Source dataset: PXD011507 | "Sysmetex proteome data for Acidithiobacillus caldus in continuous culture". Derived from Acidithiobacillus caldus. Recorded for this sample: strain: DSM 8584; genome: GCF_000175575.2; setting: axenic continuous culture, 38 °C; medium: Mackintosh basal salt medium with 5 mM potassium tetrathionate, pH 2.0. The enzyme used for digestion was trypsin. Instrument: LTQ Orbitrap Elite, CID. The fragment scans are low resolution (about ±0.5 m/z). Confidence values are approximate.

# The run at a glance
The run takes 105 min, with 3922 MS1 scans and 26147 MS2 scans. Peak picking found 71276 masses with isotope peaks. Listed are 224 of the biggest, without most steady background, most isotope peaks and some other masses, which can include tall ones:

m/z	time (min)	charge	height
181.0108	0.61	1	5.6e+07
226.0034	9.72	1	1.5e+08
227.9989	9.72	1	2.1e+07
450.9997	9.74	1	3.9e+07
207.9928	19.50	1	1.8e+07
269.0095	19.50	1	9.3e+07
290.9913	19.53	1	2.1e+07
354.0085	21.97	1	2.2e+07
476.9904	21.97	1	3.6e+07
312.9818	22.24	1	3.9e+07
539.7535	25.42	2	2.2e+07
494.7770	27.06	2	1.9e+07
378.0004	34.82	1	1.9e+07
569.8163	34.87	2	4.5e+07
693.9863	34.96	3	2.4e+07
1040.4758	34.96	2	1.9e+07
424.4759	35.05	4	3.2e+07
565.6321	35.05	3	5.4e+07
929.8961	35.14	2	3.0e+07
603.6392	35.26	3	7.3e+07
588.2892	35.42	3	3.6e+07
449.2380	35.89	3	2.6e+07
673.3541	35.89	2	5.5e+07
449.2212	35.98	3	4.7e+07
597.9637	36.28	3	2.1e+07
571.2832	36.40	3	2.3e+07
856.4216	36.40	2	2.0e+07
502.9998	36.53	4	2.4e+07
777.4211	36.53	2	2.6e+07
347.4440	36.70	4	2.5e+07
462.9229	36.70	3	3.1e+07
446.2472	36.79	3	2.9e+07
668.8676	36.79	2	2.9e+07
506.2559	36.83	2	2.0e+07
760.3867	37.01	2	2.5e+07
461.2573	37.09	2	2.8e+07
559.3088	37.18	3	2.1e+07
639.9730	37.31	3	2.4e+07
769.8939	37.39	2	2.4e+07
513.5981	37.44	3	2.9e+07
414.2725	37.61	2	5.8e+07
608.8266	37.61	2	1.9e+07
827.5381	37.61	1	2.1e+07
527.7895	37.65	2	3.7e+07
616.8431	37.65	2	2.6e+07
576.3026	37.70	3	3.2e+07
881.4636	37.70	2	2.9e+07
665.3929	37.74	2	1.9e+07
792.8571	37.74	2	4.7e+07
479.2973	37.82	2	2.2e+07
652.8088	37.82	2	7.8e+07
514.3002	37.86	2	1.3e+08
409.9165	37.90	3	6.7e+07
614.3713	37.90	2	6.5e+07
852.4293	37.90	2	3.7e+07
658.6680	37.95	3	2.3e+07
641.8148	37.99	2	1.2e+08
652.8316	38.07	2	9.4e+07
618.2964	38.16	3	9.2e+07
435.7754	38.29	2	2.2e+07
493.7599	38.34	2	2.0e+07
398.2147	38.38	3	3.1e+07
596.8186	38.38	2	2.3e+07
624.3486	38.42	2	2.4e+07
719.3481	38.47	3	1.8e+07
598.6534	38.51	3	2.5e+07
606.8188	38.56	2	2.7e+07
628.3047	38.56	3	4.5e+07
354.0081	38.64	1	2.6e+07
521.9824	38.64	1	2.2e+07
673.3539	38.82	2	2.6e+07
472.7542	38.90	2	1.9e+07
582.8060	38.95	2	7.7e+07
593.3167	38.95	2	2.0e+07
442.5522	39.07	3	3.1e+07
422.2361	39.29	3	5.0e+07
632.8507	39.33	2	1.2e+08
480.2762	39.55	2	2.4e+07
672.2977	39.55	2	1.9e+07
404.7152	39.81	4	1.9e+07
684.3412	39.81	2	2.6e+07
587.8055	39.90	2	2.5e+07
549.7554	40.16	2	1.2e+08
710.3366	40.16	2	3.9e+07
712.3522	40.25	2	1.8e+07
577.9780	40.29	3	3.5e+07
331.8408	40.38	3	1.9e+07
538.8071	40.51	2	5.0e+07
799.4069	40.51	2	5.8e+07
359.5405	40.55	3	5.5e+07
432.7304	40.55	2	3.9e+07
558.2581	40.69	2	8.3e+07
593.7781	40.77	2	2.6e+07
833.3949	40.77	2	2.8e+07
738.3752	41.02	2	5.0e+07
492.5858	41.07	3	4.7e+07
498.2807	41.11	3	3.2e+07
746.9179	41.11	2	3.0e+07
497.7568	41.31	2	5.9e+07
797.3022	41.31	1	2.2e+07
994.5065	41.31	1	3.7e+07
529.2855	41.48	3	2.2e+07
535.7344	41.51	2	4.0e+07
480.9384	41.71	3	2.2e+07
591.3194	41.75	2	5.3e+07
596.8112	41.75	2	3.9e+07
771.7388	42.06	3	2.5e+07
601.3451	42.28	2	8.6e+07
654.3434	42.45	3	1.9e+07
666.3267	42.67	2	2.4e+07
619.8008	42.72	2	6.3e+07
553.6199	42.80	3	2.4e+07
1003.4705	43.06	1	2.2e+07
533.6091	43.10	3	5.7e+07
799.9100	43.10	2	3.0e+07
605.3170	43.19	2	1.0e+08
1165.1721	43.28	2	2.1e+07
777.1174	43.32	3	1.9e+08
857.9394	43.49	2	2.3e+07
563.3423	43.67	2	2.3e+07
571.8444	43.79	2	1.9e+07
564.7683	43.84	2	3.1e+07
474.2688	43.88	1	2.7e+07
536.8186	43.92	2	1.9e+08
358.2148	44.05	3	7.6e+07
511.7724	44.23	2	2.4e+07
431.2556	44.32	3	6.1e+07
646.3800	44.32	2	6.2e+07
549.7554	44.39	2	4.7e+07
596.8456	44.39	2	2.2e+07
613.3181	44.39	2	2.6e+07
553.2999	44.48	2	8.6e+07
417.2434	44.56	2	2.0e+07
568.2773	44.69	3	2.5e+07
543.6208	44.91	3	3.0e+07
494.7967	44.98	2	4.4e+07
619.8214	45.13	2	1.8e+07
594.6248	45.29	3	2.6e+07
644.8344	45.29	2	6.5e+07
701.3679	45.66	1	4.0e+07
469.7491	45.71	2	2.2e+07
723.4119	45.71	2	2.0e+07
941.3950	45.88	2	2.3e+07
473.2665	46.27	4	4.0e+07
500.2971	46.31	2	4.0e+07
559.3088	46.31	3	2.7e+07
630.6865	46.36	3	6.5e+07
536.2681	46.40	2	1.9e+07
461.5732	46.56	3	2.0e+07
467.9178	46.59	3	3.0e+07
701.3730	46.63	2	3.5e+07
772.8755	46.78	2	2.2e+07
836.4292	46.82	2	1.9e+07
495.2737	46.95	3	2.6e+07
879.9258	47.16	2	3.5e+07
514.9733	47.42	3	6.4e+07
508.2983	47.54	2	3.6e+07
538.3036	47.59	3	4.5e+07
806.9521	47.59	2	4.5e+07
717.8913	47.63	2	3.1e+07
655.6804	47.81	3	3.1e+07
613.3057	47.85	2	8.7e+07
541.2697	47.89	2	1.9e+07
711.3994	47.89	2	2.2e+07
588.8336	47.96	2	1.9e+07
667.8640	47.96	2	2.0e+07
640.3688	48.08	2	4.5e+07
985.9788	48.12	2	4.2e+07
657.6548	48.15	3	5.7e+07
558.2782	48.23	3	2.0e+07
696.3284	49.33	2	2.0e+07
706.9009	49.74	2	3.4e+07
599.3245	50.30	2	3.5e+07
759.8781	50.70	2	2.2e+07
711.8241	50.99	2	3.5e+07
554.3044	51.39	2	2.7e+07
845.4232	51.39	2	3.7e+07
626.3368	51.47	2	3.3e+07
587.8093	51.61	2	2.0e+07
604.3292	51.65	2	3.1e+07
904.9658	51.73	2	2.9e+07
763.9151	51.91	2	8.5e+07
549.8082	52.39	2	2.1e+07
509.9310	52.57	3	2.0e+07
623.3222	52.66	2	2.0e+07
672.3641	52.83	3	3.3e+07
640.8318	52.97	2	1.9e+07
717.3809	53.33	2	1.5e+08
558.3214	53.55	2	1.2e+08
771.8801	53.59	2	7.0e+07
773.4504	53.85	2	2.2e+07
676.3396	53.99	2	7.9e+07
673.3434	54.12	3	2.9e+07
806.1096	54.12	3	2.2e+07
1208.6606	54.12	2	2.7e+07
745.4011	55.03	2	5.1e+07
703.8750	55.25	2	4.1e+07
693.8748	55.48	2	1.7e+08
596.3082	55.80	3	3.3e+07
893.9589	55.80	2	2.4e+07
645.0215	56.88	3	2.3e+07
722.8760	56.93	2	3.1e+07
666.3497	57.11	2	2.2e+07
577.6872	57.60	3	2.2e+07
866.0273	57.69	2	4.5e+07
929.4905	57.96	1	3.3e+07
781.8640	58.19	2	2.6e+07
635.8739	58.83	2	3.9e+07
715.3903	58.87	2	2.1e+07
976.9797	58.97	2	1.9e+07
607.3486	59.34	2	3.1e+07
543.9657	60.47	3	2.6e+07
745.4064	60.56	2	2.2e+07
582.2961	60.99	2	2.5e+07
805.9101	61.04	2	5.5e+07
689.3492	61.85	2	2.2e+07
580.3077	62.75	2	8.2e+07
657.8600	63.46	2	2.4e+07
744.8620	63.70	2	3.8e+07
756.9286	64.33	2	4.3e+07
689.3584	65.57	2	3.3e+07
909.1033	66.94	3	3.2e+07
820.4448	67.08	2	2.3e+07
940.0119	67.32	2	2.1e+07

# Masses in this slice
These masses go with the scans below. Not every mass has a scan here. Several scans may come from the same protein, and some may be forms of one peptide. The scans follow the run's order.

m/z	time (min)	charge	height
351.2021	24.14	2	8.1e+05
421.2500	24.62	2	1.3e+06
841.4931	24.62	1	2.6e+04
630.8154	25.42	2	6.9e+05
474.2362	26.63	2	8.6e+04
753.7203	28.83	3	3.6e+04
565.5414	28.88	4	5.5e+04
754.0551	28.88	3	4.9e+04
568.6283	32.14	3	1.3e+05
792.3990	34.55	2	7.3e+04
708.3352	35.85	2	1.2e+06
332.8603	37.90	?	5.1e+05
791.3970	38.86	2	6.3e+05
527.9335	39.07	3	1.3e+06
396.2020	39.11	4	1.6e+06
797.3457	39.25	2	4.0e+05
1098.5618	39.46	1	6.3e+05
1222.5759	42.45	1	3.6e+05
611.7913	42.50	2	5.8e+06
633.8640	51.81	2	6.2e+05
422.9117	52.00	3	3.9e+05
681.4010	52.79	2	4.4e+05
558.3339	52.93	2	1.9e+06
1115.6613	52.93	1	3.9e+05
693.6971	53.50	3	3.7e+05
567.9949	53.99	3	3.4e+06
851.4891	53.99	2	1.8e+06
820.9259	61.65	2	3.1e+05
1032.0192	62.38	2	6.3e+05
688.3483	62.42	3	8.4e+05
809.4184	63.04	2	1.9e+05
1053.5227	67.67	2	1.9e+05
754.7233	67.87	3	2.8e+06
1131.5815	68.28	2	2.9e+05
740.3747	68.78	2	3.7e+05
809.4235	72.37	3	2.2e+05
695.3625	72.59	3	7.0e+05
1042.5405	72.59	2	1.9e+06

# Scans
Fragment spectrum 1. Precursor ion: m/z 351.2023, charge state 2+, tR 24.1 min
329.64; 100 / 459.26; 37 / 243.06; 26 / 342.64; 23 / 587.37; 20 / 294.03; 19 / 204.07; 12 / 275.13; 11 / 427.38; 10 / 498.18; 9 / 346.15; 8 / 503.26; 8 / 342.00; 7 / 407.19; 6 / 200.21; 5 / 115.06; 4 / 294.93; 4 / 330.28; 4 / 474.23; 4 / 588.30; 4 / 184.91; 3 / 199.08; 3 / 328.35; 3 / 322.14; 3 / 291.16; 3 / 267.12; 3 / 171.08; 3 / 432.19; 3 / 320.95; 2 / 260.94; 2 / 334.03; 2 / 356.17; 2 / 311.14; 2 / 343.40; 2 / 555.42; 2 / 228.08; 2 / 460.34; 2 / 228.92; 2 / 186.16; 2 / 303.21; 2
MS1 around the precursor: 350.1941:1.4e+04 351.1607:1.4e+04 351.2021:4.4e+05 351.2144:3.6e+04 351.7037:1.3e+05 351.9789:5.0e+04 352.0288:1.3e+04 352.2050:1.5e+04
Peak labels:
204.07 y2
275.13 y3
427.38 b4
498.18 b5
Sequences that fit:
1. ANLQAGK (doubtful, 25%)
2. LGVEAGR (doubtful, 10%)
Another sequence also explains some of the peaks.
Protein: Thioredoxin-like fold domain-containing protein (BAE27_06835, A0A1E7YUJ8), if the peptide is right

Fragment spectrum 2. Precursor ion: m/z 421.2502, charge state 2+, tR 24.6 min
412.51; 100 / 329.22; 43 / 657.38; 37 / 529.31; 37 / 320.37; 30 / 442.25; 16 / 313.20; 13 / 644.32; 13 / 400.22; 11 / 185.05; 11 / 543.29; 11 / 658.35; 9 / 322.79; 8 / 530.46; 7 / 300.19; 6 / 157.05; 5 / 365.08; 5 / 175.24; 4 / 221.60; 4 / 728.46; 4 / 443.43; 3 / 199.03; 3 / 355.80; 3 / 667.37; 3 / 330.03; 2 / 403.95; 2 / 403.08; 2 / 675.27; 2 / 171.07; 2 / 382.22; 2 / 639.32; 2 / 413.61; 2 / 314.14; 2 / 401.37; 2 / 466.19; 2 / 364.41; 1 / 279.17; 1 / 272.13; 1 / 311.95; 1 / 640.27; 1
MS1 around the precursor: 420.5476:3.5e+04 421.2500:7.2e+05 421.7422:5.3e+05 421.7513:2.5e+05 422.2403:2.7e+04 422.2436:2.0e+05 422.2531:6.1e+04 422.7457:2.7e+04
Peak labels:
175.24 y1
185.05 b2
221.60 y4^2
313.20 b3
320.37 y6-H2O^2
329.22 y6^2
355.80 y7-H2O^2
382.22 b4-H2O
400.22 b4
401.37 b4+i
412.51 precursor-H2O^2
442.25 y4
443.43 y4+i
529.31 y5
530.46 y5+i
657.38 y6
658.35 y6+i
667.37 b7
728.46 y7
Sequences that fit:
1. LAQSPAVR (confident, 99%)
Protein: Uncharacterized protein (BAE27_10995, A0A1E7YL78)

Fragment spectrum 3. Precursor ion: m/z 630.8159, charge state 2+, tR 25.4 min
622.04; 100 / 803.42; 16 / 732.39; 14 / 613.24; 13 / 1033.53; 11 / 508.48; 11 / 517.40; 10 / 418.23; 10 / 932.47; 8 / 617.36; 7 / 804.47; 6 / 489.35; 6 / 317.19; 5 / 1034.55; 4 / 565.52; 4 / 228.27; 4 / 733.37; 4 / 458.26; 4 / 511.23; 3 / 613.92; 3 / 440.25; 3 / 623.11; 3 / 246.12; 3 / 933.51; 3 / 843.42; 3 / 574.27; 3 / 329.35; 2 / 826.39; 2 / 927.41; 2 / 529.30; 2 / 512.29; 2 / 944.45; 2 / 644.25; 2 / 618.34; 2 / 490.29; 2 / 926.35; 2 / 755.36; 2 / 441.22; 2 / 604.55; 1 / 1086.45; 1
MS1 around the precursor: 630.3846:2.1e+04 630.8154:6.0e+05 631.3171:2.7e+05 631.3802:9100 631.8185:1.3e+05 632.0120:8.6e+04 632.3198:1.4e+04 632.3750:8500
Peak labels:
246.12 y2
317.19 y3
329.35 b3
418.23 y4
440.25 b4-H2O
458.26 b4
489.35 y5
490.29 y5+i
508.48 y10-H2O^2
511.23 b5-H2O
517.40 y10^2
529.30 b5
574.27 y11^2
617.36 y6
618.34 y6+i
622.04 precursor-H2O^2
644.25 b6
732.39 y7
733.37 y7+i
755.36 b7-NH3
803.42 y8
804.47 y8+i
826.39 b8-NH3
843.42 b8
927.41 b9-NH3
932.47 y9
933.51 y9+i
944.45 b9
1033.53 y10
1034.55 y10+i
1086.45 b11
Sequences that fit:
1. LNTEADQATAAR (confident, 99%)
Protein: Thioredoxin (BAE27_14400, A0A1E7YTD3)

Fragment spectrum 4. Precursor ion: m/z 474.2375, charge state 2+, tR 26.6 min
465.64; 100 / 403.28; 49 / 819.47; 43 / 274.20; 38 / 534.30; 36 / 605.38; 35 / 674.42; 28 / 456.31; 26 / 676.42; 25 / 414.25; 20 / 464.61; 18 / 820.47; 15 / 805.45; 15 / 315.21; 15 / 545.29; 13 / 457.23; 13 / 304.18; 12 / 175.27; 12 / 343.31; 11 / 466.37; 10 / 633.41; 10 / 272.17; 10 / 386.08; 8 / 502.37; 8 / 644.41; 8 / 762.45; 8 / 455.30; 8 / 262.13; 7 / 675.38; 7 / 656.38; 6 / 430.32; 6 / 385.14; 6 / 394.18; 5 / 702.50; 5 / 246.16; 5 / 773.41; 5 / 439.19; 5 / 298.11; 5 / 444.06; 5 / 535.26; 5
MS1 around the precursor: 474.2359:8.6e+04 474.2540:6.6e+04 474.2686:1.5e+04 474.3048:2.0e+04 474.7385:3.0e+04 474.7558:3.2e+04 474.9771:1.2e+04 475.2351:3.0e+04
Peak labels:
175.27 y1
272.17 b3
304.18 y2
315.21 a4
343.31 b4
403.28 y3
414.25 b5
465.64 precursor-H2O^2
534.30 y4
535.26 y4+i
545.29 b6
605.38 y5
644.41 b7
676.42 y6
773.41 b8
805.45 y7
Sequences that fit:
1. AAEAAMVER (confident, 99%)
Protein: Acetyl-coenzyme A carboxylase carboxyl transferase subunit beta (accD, A0A1E7YT95)

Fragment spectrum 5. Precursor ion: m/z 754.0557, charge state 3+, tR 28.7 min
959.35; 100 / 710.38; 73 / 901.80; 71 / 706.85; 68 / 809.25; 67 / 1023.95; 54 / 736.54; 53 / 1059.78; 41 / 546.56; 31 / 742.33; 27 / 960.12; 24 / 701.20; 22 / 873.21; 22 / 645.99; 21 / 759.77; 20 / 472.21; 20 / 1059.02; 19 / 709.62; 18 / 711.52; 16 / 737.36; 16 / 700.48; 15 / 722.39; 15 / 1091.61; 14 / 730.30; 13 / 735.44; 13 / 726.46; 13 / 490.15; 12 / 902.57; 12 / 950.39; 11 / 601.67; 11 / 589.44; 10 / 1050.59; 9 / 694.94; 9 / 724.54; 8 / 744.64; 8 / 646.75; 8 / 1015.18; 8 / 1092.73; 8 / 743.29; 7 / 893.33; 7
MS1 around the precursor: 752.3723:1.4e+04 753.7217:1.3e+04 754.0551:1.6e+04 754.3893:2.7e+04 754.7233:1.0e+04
Peak labels:
546.56 y10^2
645.99 y12^2
706.85 y20^3
730.30 y21^3
742.33 b8
743.29 b8+i
759.77 y14^2
809.25 y15^2
873.21 y16^2
893.33 y17-NH3^2
901.80 y17^2
959.35 y18^2
1023.95 y19^2
1059.02 y20^2
1091.61 y10
1092.73 y10+i
Sequences that fit:
1. AAAEDGQVVQAQPSETKPHPAK via the M+1 peak (leaning, 75%)
2. AAAEDGQVVQ(+0.98)AQPSETKPHPAK (doubtful, 10%)
Either deamidation, or the instrument picked a heavier isotope.
Protein: Sec-independent protein translocase protein TatB (tatB, A0A1E7YMH5)

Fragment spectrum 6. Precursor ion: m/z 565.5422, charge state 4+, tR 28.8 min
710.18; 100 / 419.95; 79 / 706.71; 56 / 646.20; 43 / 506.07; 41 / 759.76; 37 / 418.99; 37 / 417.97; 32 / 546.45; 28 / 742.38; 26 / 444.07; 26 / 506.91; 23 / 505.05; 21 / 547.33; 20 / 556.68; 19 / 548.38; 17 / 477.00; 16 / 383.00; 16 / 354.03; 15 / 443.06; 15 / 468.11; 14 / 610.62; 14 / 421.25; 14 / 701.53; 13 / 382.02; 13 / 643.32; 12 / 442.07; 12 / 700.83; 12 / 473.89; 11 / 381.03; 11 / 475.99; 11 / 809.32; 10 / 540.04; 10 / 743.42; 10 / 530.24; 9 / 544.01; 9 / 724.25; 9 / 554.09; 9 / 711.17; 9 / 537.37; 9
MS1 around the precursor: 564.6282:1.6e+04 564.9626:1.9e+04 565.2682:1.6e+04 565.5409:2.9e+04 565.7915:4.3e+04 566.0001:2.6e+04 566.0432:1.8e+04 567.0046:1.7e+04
Peak labels:
546.45 y10^2
610.62 y11^2
643.32 b7
646.20 y12^2
706.71 y20^3
710.18 y13^2
742.38 b8
743.42 b8+i
759.76 y14^2
809.32 y15^2
Sequences that fit:
1. AAAEDGQVVQAQPSETKPHPAK (fairly confident, 90%)
Protein: Sec-independent protein translocase protein TatB (tatB, A0A1E7YMH5)

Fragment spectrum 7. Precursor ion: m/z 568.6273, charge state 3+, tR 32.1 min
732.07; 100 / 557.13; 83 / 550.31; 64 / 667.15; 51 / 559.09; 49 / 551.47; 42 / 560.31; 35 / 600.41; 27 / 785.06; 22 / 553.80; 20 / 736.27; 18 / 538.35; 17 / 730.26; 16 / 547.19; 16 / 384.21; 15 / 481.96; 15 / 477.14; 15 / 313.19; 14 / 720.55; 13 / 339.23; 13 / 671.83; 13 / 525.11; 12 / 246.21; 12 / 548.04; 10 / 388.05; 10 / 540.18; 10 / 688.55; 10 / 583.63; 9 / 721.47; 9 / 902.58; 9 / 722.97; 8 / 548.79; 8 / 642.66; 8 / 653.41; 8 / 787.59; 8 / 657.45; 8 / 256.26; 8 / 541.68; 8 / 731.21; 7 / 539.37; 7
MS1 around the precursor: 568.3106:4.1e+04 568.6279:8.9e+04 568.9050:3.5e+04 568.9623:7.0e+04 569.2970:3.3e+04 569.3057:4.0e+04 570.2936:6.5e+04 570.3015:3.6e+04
Peak labels: none made
Sequences that fit: unassigned

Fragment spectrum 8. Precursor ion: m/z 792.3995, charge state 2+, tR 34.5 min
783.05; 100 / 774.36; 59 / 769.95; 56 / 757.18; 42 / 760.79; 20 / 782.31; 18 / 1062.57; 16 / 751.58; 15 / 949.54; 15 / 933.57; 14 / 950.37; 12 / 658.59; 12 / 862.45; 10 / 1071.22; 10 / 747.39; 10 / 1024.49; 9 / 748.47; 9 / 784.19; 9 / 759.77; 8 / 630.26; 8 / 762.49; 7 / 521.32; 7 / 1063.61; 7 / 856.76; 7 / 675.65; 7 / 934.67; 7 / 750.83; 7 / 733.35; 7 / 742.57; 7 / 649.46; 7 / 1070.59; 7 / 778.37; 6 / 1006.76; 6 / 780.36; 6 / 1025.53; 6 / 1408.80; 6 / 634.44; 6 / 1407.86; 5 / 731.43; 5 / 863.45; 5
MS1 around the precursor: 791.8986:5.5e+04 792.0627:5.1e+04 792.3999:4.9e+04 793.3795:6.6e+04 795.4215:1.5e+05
Peak labels:
521.32 y5
634.44 y6
649.46 b5
731.43 y7-NH3
748.47 y7
782.31 precursor-H2O^2
862.45 y9
863.45 y9+i
933.57 y10
934.67 y10+i
1062.57 y11
1063.61 y11+i
1407.86 b14
1408.80 b14+i
Sequences that fit:
1. VTYREAGGNLGGTMR via the M+2 peak (fairly confident, 95%)
Protein: CTP synthase (pyrG, A0A1E7YMZ0)

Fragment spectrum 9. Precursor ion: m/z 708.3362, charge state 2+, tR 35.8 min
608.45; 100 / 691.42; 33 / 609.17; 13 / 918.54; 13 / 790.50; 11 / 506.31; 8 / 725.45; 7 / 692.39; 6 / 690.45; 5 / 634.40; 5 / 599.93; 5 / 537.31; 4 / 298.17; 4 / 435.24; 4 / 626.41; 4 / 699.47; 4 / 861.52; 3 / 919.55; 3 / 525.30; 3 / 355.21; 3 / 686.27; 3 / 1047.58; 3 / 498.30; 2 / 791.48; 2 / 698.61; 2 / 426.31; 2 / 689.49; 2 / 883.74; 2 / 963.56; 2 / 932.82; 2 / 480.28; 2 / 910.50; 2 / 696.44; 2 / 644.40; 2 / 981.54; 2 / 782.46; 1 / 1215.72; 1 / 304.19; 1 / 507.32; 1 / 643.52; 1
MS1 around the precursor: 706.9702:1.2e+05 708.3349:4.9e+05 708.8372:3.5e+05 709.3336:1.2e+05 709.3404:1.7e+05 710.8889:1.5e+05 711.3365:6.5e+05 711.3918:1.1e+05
Peak labels:
298.17 b3
304.19 y2
435.24 y3
480.28 b5-H2O
498.30 b5
506.31 y4
507.32 y4+i
537.31 b6-H2O
608.45 y12^2
626.41 b7
634.40 y5
691.42 y6
692.39 y6+i
699.47 precursor-H2O^2
725.45 b8
782.46 b9
790.50 y7
791.48 y7+i
861.52 y8
910.50 b10
918.54 y9
919.55 y9+i
963.56 b11-H2O
981.54 b11
1047.58 y10
Sequences that fit:
1. EAPAEGAVGQAMER (confident, 99%)
Protein: Peroxiredoxin (BAE27_14030, A0A1E7YJQ8)

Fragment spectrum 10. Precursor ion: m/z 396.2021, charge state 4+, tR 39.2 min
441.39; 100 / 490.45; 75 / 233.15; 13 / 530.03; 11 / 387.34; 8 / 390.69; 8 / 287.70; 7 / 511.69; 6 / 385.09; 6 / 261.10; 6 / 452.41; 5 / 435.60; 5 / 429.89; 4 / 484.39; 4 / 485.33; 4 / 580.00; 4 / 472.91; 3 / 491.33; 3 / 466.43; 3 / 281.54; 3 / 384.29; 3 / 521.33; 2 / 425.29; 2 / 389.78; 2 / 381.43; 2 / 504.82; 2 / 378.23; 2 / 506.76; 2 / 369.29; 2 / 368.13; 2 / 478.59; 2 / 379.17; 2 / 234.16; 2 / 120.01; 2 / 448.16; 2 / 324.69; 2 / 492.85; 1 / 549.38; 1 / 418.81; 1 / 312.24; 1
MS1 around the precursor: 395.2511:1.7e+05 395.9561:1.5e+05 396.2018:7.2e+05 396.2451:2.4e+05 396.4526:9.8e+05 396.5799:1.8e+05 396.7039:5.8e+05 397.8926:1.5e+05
Peak labels:
233.15 a2
261.10 b2
441.39 y11^3
490.45 y12^3
504.82 b8^2
580.00 y10^2
Sequences that fit:
1. LFYHGQFDSSRPK (fairly confident, 95%)
Protein: Alkyl hydroperoxide reductase (BAE27_14375, A0A1E7YTC9)

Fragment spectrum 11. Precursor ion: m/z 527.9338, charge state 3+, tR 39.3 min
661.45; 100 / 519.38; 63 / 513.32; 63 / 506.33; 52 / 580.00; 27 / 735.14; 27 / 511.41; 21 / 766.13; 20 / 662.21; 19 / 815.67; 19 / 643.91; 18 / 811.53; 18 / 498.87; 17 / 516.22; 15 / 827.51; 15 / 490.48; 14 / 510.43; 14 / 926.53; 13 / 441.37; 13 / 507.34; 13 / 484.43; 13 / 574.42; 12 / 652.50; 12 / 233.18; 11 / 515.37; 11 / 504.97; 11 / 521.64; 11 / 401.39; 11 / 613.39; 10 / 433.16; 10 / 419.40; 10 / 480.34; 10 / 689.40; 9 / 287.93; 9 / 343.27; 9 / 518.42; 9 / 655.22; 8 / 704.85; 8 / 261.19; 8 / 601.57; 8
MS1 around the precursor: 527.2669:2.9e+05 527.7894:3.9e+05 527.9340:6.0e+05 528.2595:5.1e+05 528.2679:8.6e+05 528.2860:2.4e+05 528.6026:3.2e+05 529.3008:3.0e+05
Same neutral mass as scan 10, at another charge and at about the same time. Recurring here: that scan's b2, b8^2, y10^2 and y12^3.
Peak labels:
233.18 a2
261.19 b2
287.93 y5^2
490.48 y12^3
504.97 b8^2
511.41 y9^2
574.42 y5
580.00 y10^2
661.45 y11^2
689.40 y6
735.14 y12^2
Sequences that fit:
1. LFYHGQFDSSRPK (confident, 99%)
Protein: Alkyl hydroperoxide reductase (BAE27_14375, A0A1E7YTC9)

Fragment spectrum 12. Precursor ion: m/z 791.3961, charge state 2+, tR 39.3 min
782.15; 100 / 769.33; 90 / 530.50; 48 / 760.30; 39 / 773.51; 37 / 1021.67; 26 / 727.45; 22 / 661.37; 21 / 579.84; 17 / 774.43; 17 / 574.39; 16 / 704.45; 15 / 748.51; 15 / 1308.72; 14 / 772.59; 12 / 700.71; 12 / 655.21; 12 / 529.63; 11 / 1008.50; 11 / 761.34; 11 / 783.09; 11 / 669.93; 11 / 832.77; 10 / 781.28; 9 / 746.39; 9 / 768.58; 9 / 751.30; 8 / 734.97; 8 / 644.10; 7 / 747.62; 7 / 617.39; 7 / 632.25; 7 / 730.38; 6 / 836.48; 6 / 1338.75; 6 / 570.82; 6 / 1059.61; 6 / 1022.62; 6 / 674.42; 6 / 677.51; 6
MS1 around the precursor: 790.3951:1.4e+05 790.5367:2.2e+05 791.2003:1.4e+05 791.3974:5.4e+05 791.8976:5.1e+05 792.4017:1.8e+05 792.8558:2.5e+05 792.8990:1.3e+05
The same neutral mass as scan 11, at another charge and at about the same time. Recurring here: scan 11's y5, y10^2 and y12^2.
Peak labels:
570.82 y10-H2O^2
574.39 y5
579.84 y10^2
669.93 b11^2
734.97 y12^2
746.39 b6
782.15 precursor-H2O^2
836.48 y7
1008.50 b8
1021.67 y9
1022.62 y9+i
1338.75 b11
Sequences that fit:
1. LFYHGQFDSSRPK (confident, 99%)
Protein: Alkyl hydroperoxide reductase (BAE27_14375, A0A1E7YTC9)

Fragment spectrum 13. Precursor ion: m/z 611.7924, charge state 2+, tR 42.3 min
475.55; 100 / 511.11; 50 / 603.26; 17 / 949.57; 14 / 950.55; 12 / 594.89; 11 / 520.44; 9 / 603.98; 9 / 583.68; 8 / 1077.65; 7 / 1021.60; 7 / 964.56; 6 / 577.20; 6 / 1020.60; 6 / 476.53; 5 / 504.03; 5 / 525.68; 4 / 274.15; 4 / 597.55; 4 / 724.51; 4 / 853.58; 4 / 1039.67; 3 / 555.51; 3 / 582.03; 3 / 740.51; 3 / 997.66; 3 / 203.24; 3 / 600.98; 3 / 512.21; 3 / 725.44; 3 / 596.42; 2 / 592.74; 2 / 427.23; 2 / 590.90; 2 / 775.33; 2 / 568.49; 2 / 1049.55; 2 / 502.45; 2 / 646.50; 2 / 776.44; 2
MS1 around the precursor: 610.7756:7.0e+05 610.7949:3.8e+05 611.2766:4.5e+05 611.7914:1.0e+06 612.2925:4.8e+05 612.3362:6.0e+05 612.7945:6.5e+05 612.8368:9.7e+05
Peak labels:
203.24 b2
274.15 b3
475.55 y8^2
511.11 y9^2
646.50 b6
724.51 y6
775.33 b7
949.57 y8
Sequences that fit:
1. AMAPQFEMAAR (confident, 99%)
Protein: Thioredoxin (BAE27_14400, A0A1E7YTD3)

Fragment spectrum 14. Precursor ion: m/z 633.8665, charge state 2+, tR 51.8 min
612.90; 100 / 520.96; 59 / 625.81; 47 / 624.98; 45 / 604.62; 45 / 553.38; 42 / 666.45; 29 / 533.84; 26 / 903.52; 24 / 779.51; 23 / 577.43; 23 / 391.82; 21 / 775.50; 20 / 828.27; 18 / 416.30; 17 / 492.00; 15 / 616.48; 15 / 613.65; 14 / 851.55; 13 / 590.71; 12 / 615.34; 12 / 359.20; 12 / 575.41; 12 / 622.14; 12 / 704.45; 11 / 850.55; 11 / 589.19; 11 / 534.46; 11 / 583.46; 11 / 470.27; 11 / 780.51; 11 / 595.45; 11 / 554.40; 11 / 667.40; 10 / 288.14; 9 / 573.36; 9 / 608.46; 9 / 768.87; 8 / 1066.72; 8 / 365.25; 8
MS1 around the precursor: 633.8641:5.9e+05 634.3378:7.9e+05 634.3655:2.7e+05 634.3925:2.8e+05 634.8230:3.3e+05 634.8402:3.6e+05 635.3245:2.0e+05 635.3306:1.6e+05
Peak labels:
288.14 b3 or y2
416.30 y4
470.27 b5-H2O
533.84 y10^2
553.38 y5
554.40 y5+i
573.36 a6
624.98 precursor-H2O^2
625.81 precursor-NH3^2
666.45 y6
667.40 y6+i
779.51 y7
780.51 y7+i
850.55 y8
851.55 b8
1066.72 y10
Sequences that fit:
1. SLSEALLHAGLR (confident, 99%)
Protein: CTP synthase (pyrG, A0A1E7YMZ0)

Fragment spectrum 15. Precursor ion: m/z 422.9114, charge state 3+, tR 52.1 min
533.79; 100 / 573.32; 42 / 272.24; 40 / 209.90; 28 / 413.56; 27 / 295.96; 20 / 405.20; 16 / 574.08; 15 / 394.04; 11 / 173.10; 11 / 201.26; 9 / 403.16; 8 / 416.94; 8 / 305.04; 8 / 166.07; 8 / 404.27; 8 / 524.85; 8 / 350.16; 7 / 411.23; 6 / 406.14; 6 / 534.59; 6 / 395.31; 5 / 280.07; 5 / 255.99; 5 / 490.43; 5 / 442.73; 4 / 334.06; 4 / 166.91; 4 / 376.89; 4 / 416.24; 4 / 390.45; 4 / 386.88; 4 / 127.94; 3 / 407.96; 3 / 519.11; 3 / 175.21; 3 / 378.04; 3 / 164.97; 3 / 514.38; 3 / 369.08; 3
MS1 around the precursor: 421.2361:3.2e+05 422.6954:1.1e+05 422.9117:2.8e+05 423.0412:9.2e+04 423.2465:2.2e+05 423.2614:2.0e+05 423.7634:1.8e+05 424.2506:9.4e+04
Peak labels:
173.10 a2 or y3^2
175.21 y1
201.26 b2
390.45 y7^2
394.04 y11^3
416.24 y4
533.79 y10^2
Sequences that fit:
1. SLSEALLHAGLR (confident, 99%)
Protein: CTP synthase (pyrG, A0A1E7YMZ0)

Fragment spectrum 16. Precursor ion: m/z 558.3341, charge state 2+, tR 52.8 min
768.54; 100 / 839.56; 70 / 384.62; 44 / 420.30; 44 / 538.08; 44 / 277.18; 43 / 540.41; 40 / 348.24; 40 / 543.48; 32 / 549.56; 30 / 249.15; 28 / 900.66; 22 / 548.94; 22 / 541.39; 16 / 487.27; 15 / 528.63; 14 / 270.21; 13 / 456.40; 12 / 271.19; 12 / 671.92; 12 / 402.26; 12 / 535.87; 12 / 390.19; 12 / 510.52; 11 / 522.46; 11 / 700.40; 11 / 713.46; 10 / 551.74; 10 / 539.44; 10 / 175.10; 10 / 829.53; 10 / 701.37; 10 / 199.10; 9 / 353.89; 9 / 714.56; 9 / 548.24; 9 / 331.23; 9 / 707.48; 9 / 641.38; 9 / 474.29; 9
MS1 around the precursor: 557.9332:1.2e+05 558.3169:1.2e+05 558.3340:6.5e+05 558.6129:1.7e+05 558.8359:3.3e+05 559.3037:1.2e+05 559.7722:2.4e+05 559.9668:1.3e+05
Peak labels:
175.10 y1
249.15 a2
270.21 y2-H2O
277.18 b2
348.24 b3
384.62 y8^2
420.30 y9^2
487.27 y5
540.41 b5-H2O
549.56 precursor-H2O^2
700.40 b7
768.54 y8
839.56 y9
Sequences that fit:
1. YLAPLAAAGLR (confident, 99%)
Protein: CTP synthase (pyrG, A0A1E7YMZ0)

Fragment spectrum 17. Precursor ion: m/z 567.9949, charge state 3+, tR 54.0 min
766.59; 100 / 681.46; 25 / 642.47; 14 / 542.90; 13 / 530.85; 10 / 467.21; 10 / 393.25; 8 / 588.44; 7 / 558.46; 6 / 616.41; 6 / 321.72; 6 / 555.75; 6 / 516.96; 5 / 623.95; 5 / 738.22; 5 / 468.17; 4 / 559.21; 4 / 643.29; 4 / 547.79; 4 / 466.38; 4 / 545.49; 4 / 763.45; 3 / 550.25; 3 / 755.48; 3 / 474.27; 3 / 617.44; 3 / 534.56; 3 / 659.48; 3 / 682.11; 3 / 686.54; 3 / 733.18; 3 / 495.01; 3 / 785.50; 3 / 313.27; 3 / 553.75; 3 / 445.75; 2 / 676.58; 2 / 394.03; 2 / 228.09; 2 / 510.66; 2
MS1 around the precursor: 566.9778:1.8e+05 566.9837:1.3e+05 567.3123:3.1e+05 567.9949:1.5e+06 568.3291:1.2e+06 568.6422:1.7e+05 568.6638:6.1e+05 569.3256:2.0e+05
Peak labels:
228.09 b3
474.27 b10^2
530.85 b11^2 or y10-H2O^2
545.49 y5
588.44 y11^2
623.95 y12^2
642.47 y6
643.29 y6+i
681.46 y13^2
766.59 y15^2
Sequences that fit:
1. AVGLDAPSHVLPVTGLR (confident, 99%)
Protein: Arginine biosynthesis bifunctional protein ArgJ (argJ, A0A1E7YMA8)

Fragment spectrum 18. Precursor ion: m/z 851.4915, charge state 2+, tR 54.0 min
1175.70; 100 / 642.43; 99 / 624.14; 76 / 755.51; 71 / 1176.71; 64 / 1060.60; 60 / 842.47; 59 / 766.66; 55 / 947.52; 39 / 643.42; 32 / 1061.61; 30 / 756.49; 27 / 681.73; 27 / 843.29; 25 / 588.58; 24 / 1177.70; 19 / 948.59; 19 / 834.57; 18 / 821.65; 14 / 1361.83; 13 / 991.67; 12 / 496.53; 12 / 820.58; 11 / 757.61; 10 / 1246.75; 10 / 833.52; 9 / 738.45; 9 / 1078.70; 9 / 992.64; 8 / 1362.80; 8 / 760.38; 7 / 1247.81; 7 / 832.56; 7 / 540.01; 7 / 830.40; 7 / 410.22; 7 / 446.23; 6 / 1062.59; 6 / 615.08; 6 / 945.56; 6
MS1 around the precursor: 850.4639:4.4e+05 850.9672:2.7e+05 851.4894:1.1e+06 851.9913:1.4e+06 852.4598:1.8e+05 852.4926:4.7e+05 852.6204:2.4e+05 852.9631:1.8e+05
The same neutral mass as scan 17, at another charge and at about the same time. Recurring here: that scan's y6, y11^2, y12^2, y13^2 and y15^2.
Peak labels:
446.23 y4
496.53 y9^2
540.01 y10^2
588.58 y11^2
615.08 y12-H2O^2
624.14 y12^2
642.43 y6
643.42 y6+i
681.73 y13^2
755.51 y7
756.49 y7+i
766.66 y15^2
830.40 b9-H2O
842.47 precursor-H2O^2
947.52 b10
948.59 b10+i
991.67 y9
992.64 y9+i
1060.60 b11
1061.61 b11+i
1078.70 y10
1175.70 y11
1176.71 y11+i
1246.75 y12
1247.81 y12+i
1361.83 y13
1362.80 y13+i
Sequences that fit:
1. AVGLDAPSHVLPVTGLR (confident, 99%)
Protein: Arginine biosynthesis bifunctional protein ArgJ (argJ, A0A1E7YMA8)

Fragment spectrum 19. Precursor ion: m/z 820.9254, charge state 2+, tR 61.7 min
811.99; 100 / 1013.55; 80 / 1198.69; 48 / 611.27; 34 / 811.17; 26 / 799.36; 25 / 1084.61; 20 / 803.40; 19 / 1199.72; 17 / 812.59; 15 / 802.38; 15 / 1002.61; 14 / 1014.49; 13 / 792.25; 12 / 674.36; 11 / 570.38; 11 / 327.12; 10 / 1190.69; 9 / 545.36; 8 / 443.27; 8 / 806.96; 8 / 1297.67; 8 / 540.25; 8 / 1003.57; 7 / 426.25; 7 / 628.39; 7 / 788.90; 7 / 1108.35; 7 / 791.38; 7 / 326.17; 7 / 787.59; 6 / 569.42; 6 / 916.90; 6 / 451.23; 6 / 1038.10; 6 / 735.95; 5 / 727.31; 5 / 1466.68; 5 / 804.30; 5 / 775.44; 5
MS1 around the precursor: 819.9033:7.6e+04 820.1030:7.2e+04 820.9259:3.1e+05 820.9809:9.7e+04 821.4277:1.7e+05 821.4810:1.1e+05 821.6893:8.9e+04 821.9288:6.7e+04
Peak labels:
326.17 b4-H2O
327.12 b4-NH3
426.25 b5-NH3
443.27 b5
540.25 b6-NH3
545.36 y4
611.27 b7-NH3
628.39 b7
674.36 y5
787.59 y6
811.99 precursor-H2O^2
1013.55 y8
1014.49 y8+i
1084.61 y9
1198.69 y10
1199.72 y10+i
1297.67 y11
1466.68 b14
Sequences that fit:
1. QSGAVNAPEIEAWLR (confident, 99%)
Protein: Thioredoxin (BAE27_14400, A0A1E7YTD3)

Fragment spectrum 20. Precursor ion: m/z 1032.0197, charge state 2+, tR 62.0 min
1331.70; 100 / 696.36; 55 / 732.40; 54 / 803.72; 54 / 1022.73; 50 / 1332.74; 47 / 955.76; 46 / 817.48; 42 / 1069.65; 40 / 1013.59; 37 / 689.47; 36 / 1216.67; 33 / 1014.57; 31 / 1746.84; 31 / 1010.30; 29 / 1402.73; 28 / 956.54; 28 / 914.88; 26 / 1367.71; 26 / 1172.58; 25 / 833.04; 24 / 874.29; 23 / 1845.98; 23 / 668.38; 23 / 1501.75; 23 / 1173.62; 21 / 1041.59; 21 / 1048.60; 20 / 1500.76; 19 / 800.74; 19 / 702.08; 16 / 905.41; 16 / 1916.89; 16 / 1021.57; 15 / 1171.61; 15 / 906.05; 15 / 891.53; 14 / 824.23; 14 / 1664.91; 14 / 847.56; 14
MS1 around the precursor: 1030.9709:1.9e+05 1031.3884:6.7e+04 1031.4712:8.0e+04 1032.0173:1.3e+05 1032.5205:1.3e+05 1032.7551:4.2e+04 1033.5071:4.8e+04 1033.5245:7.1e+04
Peak labels:
668.38 a6
696.36 b6
702.08 b12^2
732.40 y7
847.56 y8
956.54 b8
1022.73 precursor-H2O^2
1041.59 a9
1069.65 b9
1216.67 b10
1331.70 b11
1332.74 b11+i
1367.71 y12
1402.73 b12
1746.84 b15
1845.98 b16
1916.89 b17
Sequences that fit:
1. RAGYTFPYLFDASQEVAK (confident, 99%)
Protein: Alkyl hydroperoxide reductase (BAE27_14375, A0A1E7YTC9)

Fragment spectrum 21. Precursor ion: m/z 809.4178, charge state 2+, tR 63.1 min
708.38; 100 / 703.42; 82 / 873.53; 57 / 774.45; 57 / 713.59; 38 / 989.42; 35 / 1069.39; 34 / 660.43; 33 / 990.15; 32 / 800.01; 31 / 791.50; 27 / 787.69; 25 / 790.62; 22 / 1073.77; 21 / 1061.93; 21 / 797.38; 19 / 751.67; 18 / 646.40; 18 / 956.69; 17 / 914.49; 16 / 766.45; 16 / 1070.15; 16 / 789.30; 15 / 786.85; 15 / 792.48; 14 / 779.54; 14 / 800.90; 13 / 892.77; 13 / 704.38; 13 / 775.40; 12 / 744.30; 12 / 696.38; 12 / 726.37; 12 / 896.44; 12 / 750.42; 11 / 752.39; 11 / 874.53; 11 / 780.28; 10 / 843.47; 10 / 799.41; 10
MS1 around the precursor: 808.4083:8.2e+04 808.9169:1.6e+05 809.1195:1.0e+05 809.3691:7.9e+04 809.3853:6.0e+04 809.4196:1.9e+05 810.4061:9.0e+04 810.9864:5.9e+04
Peak labels:
646.40 y6
703.42 y7
704.38 y7+i
726.37 b7-H2O
744.30 b7
774.45 y8
775.40 y8+i
800.01 precursor-H2O^2
843.47 b8
873.53 y9
874.53 y9+i
896.44 b9-H2O
914.49 b9
1073.77 y11
Sequences that fit:
1. EDGLESIVAGPMGLTK via the M+1 peak (fairly confident, 90%)
Protein: Peroxiredoxin (BAE27_14030, A0A1E7YJQ8)

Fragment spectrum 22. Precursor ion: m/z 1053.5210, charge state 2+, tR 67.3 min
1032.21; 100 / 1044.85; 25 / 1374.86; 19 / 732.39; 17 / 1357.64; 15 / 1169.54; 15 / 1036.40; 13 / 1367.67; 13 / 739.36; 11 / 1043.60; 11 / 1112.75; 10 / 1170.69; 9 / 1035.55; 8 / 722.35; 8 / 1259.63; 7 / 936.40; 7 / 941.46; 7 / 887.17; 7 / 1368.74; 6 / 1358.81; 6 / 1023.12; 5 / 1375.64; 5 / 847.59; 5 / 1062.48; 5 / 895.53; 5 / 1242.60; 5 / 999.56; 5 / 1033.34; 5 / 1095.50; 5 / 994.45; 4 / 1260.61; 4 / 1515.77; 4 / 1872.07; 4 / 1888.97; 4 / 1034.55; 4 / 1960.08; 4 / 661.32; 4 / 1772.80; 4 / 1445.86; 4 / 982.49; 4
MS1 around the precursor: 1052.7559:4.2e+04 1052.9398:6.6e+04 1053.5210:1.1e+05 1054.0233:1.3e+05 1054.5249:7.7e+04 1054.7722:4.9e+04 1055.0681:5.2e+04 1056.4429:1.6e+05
Compared with scan 20, the neutral mass is about 43.00 Da heavier. The peaks in common include scan 20's y7, y8 and y12. Shifted by that mass: that scan's b6 to 739.36, b8 to 999.56, b9 to 1112.75, b10 to 1259.63, b11 to 1374.86.
Peak labels:
661.32 y6
722.35 b6-NH3
732.39 y7
739.36 b6
847.59 y8
895.53 b15^2
982.49 b8-NH3
994.45 y9
999.56 b8
1044.85 precursor-H2O^2
1095.50 b9-NH3
1112.75 b9
1242.60 b10-NH3
1259.63 b10
1260.61 b10+i
1357.64 b11-NH3
1358.81 b11-NH3+i
1367.67 y12
1368.74 y12+i
1374.86 b11
1445.86 b12
1515.77 b13-NH3
1772.80 b15-NH3
1960.08 b17
Sequences that fit:
1. (+43.01)-RAGYTFPYLFDASQEVAK (tentative, 60%)
Protein: Alkyl hydroperoxide reductase (BAE27_14375, A0A1E7YTC9), if the peptide is right

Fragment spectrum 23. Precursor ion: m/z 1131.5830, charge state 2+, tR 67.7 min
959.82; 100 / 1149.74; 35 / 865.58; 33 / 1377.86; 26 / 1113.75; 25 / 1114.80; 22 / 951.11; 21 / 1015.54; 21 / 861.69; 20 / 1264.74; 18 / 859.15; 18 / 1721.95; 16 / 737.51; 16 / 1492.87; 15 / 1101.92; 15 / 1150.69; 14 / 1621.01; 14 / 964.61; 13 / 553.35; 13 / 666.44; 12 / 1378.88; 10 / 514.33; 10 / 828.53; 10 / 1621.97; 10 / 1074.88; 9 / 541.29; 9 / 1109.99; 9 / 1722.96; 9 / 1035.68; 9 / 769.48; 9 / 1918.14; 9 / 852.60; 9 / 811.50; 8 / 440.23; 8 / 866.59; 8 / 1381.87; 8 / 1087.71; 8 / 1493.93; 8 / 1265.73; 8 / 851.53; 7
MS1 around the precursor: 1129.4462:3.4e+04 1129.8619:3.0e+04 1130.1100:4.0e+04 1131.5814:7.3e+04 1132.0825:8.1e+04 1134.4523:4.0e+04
Peak labels:
440.23 y3
541.29 b5
553.35 y4
666.44 y5
737.51 y6
852.60 y16-H2O^2
861.69 y16^2
865.58 y7
866.59 y7+i
959.82 y18^2
964.61 y8
1035.68 y9
1074.88 y20^2
1149.74 y10
1150.69 y10+i
1264.74 y11
1265.73 y11+i
1377.86 y12
1378.88 y12+i
1492.87 y13
1493.93 y13+i
1621.01 y15
1621.97 y15+i
1721.95 y16
1722.96 y16+i
1918.14 y18
Sequences that fit:
1. NTEPVTGADLDNAVQALLQHR (confident, 99%)
Protein: Alkyl hydroperoxide reductase (BAE27_14375, A0A1E7YTC9)

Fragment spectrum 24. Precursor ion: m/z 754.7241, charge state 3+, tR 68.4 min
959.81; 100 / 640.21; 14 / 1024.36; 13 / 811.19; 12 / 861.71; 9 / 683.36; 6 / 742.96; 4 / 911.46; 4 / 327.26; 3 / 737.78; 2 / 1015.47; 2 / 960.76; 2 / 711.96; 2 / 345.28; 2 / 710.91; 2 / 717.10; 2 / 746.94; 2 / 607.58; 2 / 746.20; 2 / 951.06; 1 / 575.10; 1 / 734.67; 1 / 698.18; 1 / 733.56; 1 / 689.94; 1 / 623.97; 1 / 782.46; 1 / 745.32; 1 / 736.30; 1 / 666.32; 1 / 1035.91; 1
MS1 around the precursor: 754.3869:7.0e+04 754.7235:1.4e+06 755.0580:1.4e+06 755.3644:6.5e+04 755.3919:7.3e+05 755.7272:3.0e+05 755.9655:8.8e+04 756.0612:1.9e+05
Peak labels:
327.26 b3-H2O
345.28 b3
640.21 y18^3
683.36 y19^3
811.19 y15^2
861.71 y16^2
911.46 y17^2
959.81 y18^2
1024.36 y19^2
Sequences that fit:
1. NTEPVTGADLDNAVQALLQHR (confident, 99%)
Protein: Alkyl hydroperoxide reductase (BAE27_14375, A0A1E7YTC9)

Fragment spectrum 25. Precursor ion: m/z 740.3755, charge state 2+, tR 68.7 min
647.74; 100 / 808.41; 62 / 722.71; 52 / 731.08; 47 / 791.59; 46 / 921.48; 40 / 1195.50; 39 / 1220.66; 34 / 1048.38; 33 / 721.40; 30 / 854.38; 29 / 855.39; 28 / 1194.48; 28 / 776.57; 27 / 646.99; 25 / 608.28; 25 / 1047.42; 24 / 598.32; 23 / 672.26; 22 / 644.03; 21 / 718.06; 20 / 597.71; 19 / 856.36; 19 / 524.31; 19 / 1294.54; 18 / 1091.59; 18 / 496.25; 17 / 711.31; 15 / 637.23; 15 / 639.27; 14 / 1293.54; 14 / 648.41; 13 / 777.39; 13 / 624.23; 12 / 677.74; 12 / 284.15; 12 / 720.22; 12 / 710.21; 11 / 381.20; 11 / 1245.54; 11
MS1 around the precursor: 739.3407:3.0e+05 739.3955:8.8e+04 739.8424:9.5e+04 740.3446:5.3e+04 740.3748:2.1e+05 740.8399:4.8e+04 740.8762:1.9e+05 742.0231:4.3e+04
Peak labels:
608.28 y5
672.26 b6
721.40 y6
731.08 precursor-H2O^2
808.41 y7
854.38 b8-H2O
921.48 y8
1091.59 y10
1220.66 y11
1245.54 b11-NH3
Sequences that fit:
1. MQEGLLSLMQMAK (confident, 99%)
Protein: Acetyl-coenzyme A carboxylase carboxyl transferase subunit beta (accD, A0A1E7YT95)

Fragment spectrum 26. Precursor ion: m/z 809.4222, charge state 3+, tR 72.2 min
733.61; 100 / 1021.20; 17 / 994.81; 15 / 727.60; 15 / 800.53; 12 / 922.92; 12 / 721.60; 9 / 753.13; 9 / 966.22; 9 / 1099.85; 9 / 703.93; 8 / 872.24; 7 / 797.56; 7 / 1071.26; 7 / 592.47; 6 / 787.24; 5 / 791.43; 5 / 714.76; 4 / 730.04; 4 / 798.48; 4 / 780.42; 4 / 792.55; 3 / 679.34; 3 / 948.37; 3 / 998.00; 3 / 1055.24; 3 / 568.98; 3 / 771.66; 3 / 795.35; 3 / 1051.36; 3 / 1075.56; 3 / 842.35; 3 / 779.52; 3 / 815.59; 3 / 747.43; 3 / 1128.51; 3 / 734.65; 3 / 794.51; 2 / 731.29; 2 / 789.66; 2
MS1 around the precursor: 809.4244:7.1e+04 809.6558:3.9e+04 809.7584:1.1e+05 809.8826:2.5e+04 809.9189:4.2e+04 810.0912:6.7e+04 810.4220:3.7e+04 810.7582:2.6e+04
Peak labels:
592.47 y11^2
727.60 b14^2
733.61 y21^3
779.52 b8-H2O
797.56 b8
798.48 b8+i
800.53 y7-NH3
815.59 y15^2
922.92 y17^2
966.22 y18^2
994.81 y19^2
1099.85 y21^2
1128.51 b11
Sequences that fit:
1. DLPLGSTLPSFDLPVGGGEGRWR (fairly confident, 90%)
Protein: Alkyl hydroperoxide reductase (BAE27_14375, A0A1E7YTC9)

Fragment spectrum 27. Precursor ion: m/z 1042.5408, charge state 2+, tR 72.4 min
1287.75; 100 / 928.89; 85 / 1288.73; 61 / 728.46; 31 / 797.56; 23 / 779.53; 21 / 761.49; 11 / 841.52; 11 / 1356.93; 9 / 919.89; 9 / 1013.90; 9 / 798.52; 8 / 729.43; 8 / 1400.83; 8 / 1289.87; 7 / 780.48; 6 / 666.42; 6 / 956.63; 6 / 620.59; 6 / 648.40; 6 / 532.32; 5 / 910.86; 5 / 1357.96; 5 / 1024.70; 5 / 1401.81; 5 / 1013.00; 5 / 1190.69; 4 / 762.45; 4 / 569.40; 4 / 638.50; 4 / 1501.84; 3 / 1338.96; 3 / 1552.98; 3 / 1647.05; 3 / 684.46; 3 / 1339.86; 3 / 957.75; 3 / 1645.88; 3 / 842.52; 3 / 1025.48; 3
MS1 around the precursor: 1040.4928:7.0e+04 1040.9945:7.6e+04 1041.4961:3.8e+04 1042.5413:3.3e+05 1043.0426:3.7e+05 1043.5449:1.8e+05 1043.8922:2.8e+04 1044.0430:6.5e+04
Peak labels:
532.32 y6
666.42 b7-H2O
684.46 b7
728.46 y8
729.43 y8+i
779.53 b8-H2O
797.56 b8
798.52 b8+i
841.52 y9
842.52 y9+i
919.89 y19-H2O^2
928.89 y19^2
956.63 y10
957.75 y10+i
1190.69 y12
1287.75 y13
1288.73 y13+i
1356.93 b13
1357.96 b13+i
1400.83 y14
1401.81 y14+i
1501.84 y15
1552.98 b15
1645.88 y17
1647.05 y17+i
Sequences that fit:
1. DLPLGSTLPSFDLPVGGGEGR (confident, 99%)
Protein: Alkyl hydroperoxide reductase (BAE27_14375, A0A1E7YTC9)

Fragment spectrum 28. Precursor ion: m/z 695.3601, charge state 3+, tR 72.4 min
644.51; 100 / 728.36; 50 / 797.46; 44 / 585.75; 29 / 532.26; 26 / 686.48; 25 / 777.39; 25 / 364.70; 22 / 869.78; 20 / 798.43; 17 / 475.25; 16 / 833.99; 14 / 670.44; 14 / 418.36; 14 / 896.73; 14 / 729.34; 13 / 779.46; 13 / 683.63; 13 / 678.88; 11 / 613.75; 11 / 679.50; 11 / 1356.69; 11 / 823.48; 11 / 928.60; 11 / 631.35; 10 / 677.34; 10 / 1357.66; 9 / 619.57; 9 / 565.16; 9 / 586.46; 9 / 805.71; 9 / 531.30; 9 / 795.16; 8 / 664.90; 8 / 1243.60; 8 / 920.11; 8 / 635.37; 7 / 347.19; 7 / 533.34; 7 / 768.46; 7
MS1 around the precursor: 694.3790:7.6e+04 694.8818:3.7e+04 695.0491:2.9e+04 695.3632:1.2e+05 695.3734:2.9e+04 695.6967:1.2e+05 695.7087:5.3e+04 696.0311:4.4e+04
The same neutral mass as scan 27, at another charge and at about the same time. Shared peaks include scan 27's b8, b13, y6, y8 and y19^2.
Peak labels:
364.70 y8^2
418.36 y4
475.25 y5
532.26 y6
533.34 y6+i
565.16 b11^2
631.35 y7
635.37 y13-H2O^2
644.51 y13^2
678.88 b13^2
728.36 y8
729.34 y8+i
777.39 b15^2
779.46 b8-H2O
795.16 y16^2
797.46 b8
798.43 b8+i
805.71 b16^2
823.48 y17^2 or y9-H2O
833.99 b17^2
928.60 y19^2
1243.60 b12
1356.69 b13
1357.66 b13+i
Sequences that fit:
1. DLPLGSTLPSFDLPVGGGEGR (confident, 99%)
Protein: Alkyl hydroperoxide reductase (BAE27_14375, A0A1E7YTC9)

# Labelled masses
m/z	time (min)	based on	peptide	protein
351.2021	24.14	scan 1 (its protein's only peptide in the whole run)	ANLQAGK (only a guess)	Thioredoxin-like fold domain-containing protein (A0A1E7YUJ8), if the peptide is right (rests on one peptide)
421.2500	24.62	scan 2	LAQSPAVR	Uncharacterized protein (A0A1E7YL78)
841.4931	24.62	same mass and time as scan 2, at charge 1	LAQSPAVR	Uncharacterized protein (A0A1E7YL78)
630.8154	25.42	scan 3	LNTEADQATAAR	Thioredoxin (A0A1E7YTD3)
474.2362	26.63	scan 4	AAEAAMVER	accD
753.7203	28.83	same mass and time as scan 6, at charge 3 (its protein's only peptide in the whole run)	AAAEDGQVVQAQPSETKPHPAK	tatB (rests on one peptide)
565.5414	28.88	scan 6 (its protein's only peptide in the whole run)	AAAEDGQVVQAQPSETKPHPAK	tatB (rests on one peptide)
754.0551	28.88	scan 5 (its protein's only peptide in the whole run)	AAAEDGQVVQAQPSETKPHPAK via the M+1 peak (uncertain)	tatB (rests on one peptide)
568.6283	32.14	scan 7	unlabelled	-
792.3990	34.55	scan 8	VTYREAGGNLGGTMR via the M+2 peak	pyrG
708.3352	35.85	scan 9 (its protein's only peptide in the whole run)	EAPAEGAVGQAMER	Peroxiredoxin (A0A1E7YJQ8) (rests on one peptide)
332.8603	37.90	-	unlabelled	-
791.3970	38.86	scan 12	LFYHGQFDSSRPK	Alkyl hydroperoxide reductase (A0A1E7YTC9)
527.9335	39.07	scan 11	LFYHGQFDSSRPK	Alkyl hydroperoxide reductase (A0A1E7YTC9)
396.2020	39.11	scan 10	LFYHGQFDSSRPK	Alkyl hydroperoxide reductase (A0A1E7YTC9)
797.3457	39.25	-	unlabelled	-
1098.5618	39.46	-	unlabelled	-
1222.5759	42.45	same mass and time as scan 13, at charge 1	AMAPQFEMAAR	Thioredoxin (A0A1E7YTD3)
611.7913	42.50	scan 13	AMAPQFEMAAR	Thioredoxin (A0A1E7YTD3)
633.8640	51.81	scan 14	SLSEALLHAGLR	pyrG
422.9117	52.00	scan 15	SLSEALLHAGLR	pyrG
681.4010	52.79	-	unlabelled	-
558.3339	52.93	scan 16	YLAPLAAAGLR	pyrG
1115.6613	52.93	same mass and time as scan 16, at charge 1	YLAPLAAAGLR	pyrG
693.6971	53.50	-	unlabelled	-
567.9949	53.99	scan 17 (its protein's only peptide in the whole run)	AVGLDAPSHVLPVTGLR	argJ (rests on one peptide)
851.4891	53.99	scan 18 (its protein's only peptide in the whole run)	AVGLDAPSHVLPVTGLR	argJ (rests on one peptide)
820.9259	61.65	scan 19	QSGAVNAPEIEAWLR	Thioredoxin (A0A1E7YTD3)
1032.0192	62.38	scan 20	RAGYTFPYLFDASQEVAK	Alkyl hydroperoxide reductase (A0A1E7YTC9)
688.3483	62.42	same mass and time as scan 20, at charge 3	RAGYTFPYLFDASQEVAK	Alkyl hydroperoxide reductase (A0A1E7YTC9)
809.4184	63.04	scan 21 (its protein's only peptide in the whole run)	EDGLESIVAGPMGLTK via the M+1 peak	Peroxiredoxin (A0A1E7YJQ8) (rests on one peptide)
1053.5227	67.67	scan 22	(+43.01)-RAGYTFPYLFDASQEVAK (uncertain)	Alkyl hydroperoxide reductase (A0A1E7YTC9), if the peptide is right
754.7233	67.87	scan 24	NTEPVTGADLDNAVQALLQHR	Alkyl hydroperoxide reductase (A0A1E7YTC9)
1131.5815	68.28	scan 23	NTEPVTGADLDNAVQALLQHR	Alkyl hydroperoxide reductase (A0A1E7YTC9)
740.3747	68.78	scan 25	MQEGLLSLMQMAK	accD
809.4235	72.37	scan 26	DLPLGSTLPSFDLPVGGGEGRWR	Alkyl hydroperoxide reductase (A0A1E7YTC9)
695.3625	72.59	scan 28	DLPLGSTLPSFDLPVGGGEGR	Alkyl hydroperoxide reductase (A0A1E7YTC9)
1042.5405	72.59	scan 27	DLPLGSTLPSFDLPVGGGEGR	Alkyl hydroperoxide reductase (A0A1E7YTC9)

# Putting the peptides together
- Scans 3, 13 and 19: 3 peptides of Thioredoxin (BAE27_14400, A0A1E7YTD3). These scans cover residues 73-83, 94-105 and 126-140 of its 146 residues.
- Scans 4 and 25: 2 peptides of Acetyl-coenzyme A carboxylase carboxyl transferase subunit beta (accD, A0A1E7YT95). These scans cover residues 155-163 and 177-189 of its 294 residues.
- Scans 8, 14, 15 and 16: 3 peptides of CTP synthase (pyrG, A0A1E7YMZ0). These scans cover residues 306-317, 426-440 and 477-487 of its 545 residues.
- Scans 9 and 21: 2 peptides of Peroxiredoxin (BAE27_14030, A0A1E7YJQ8). These scans cover residues 52-65 and 100-115 of its 128 residues.
- Scans 10, 11, 12, 20, 23, 24, 26, 27 and 28: 5 peptides of Alkyl hydroperoxide reductase (BAE27_14375, A0A1E7YTC9). These scans cover residues 7-29, 96-113 and 132-165 of its 189 residues. Scan 22 may belong here too.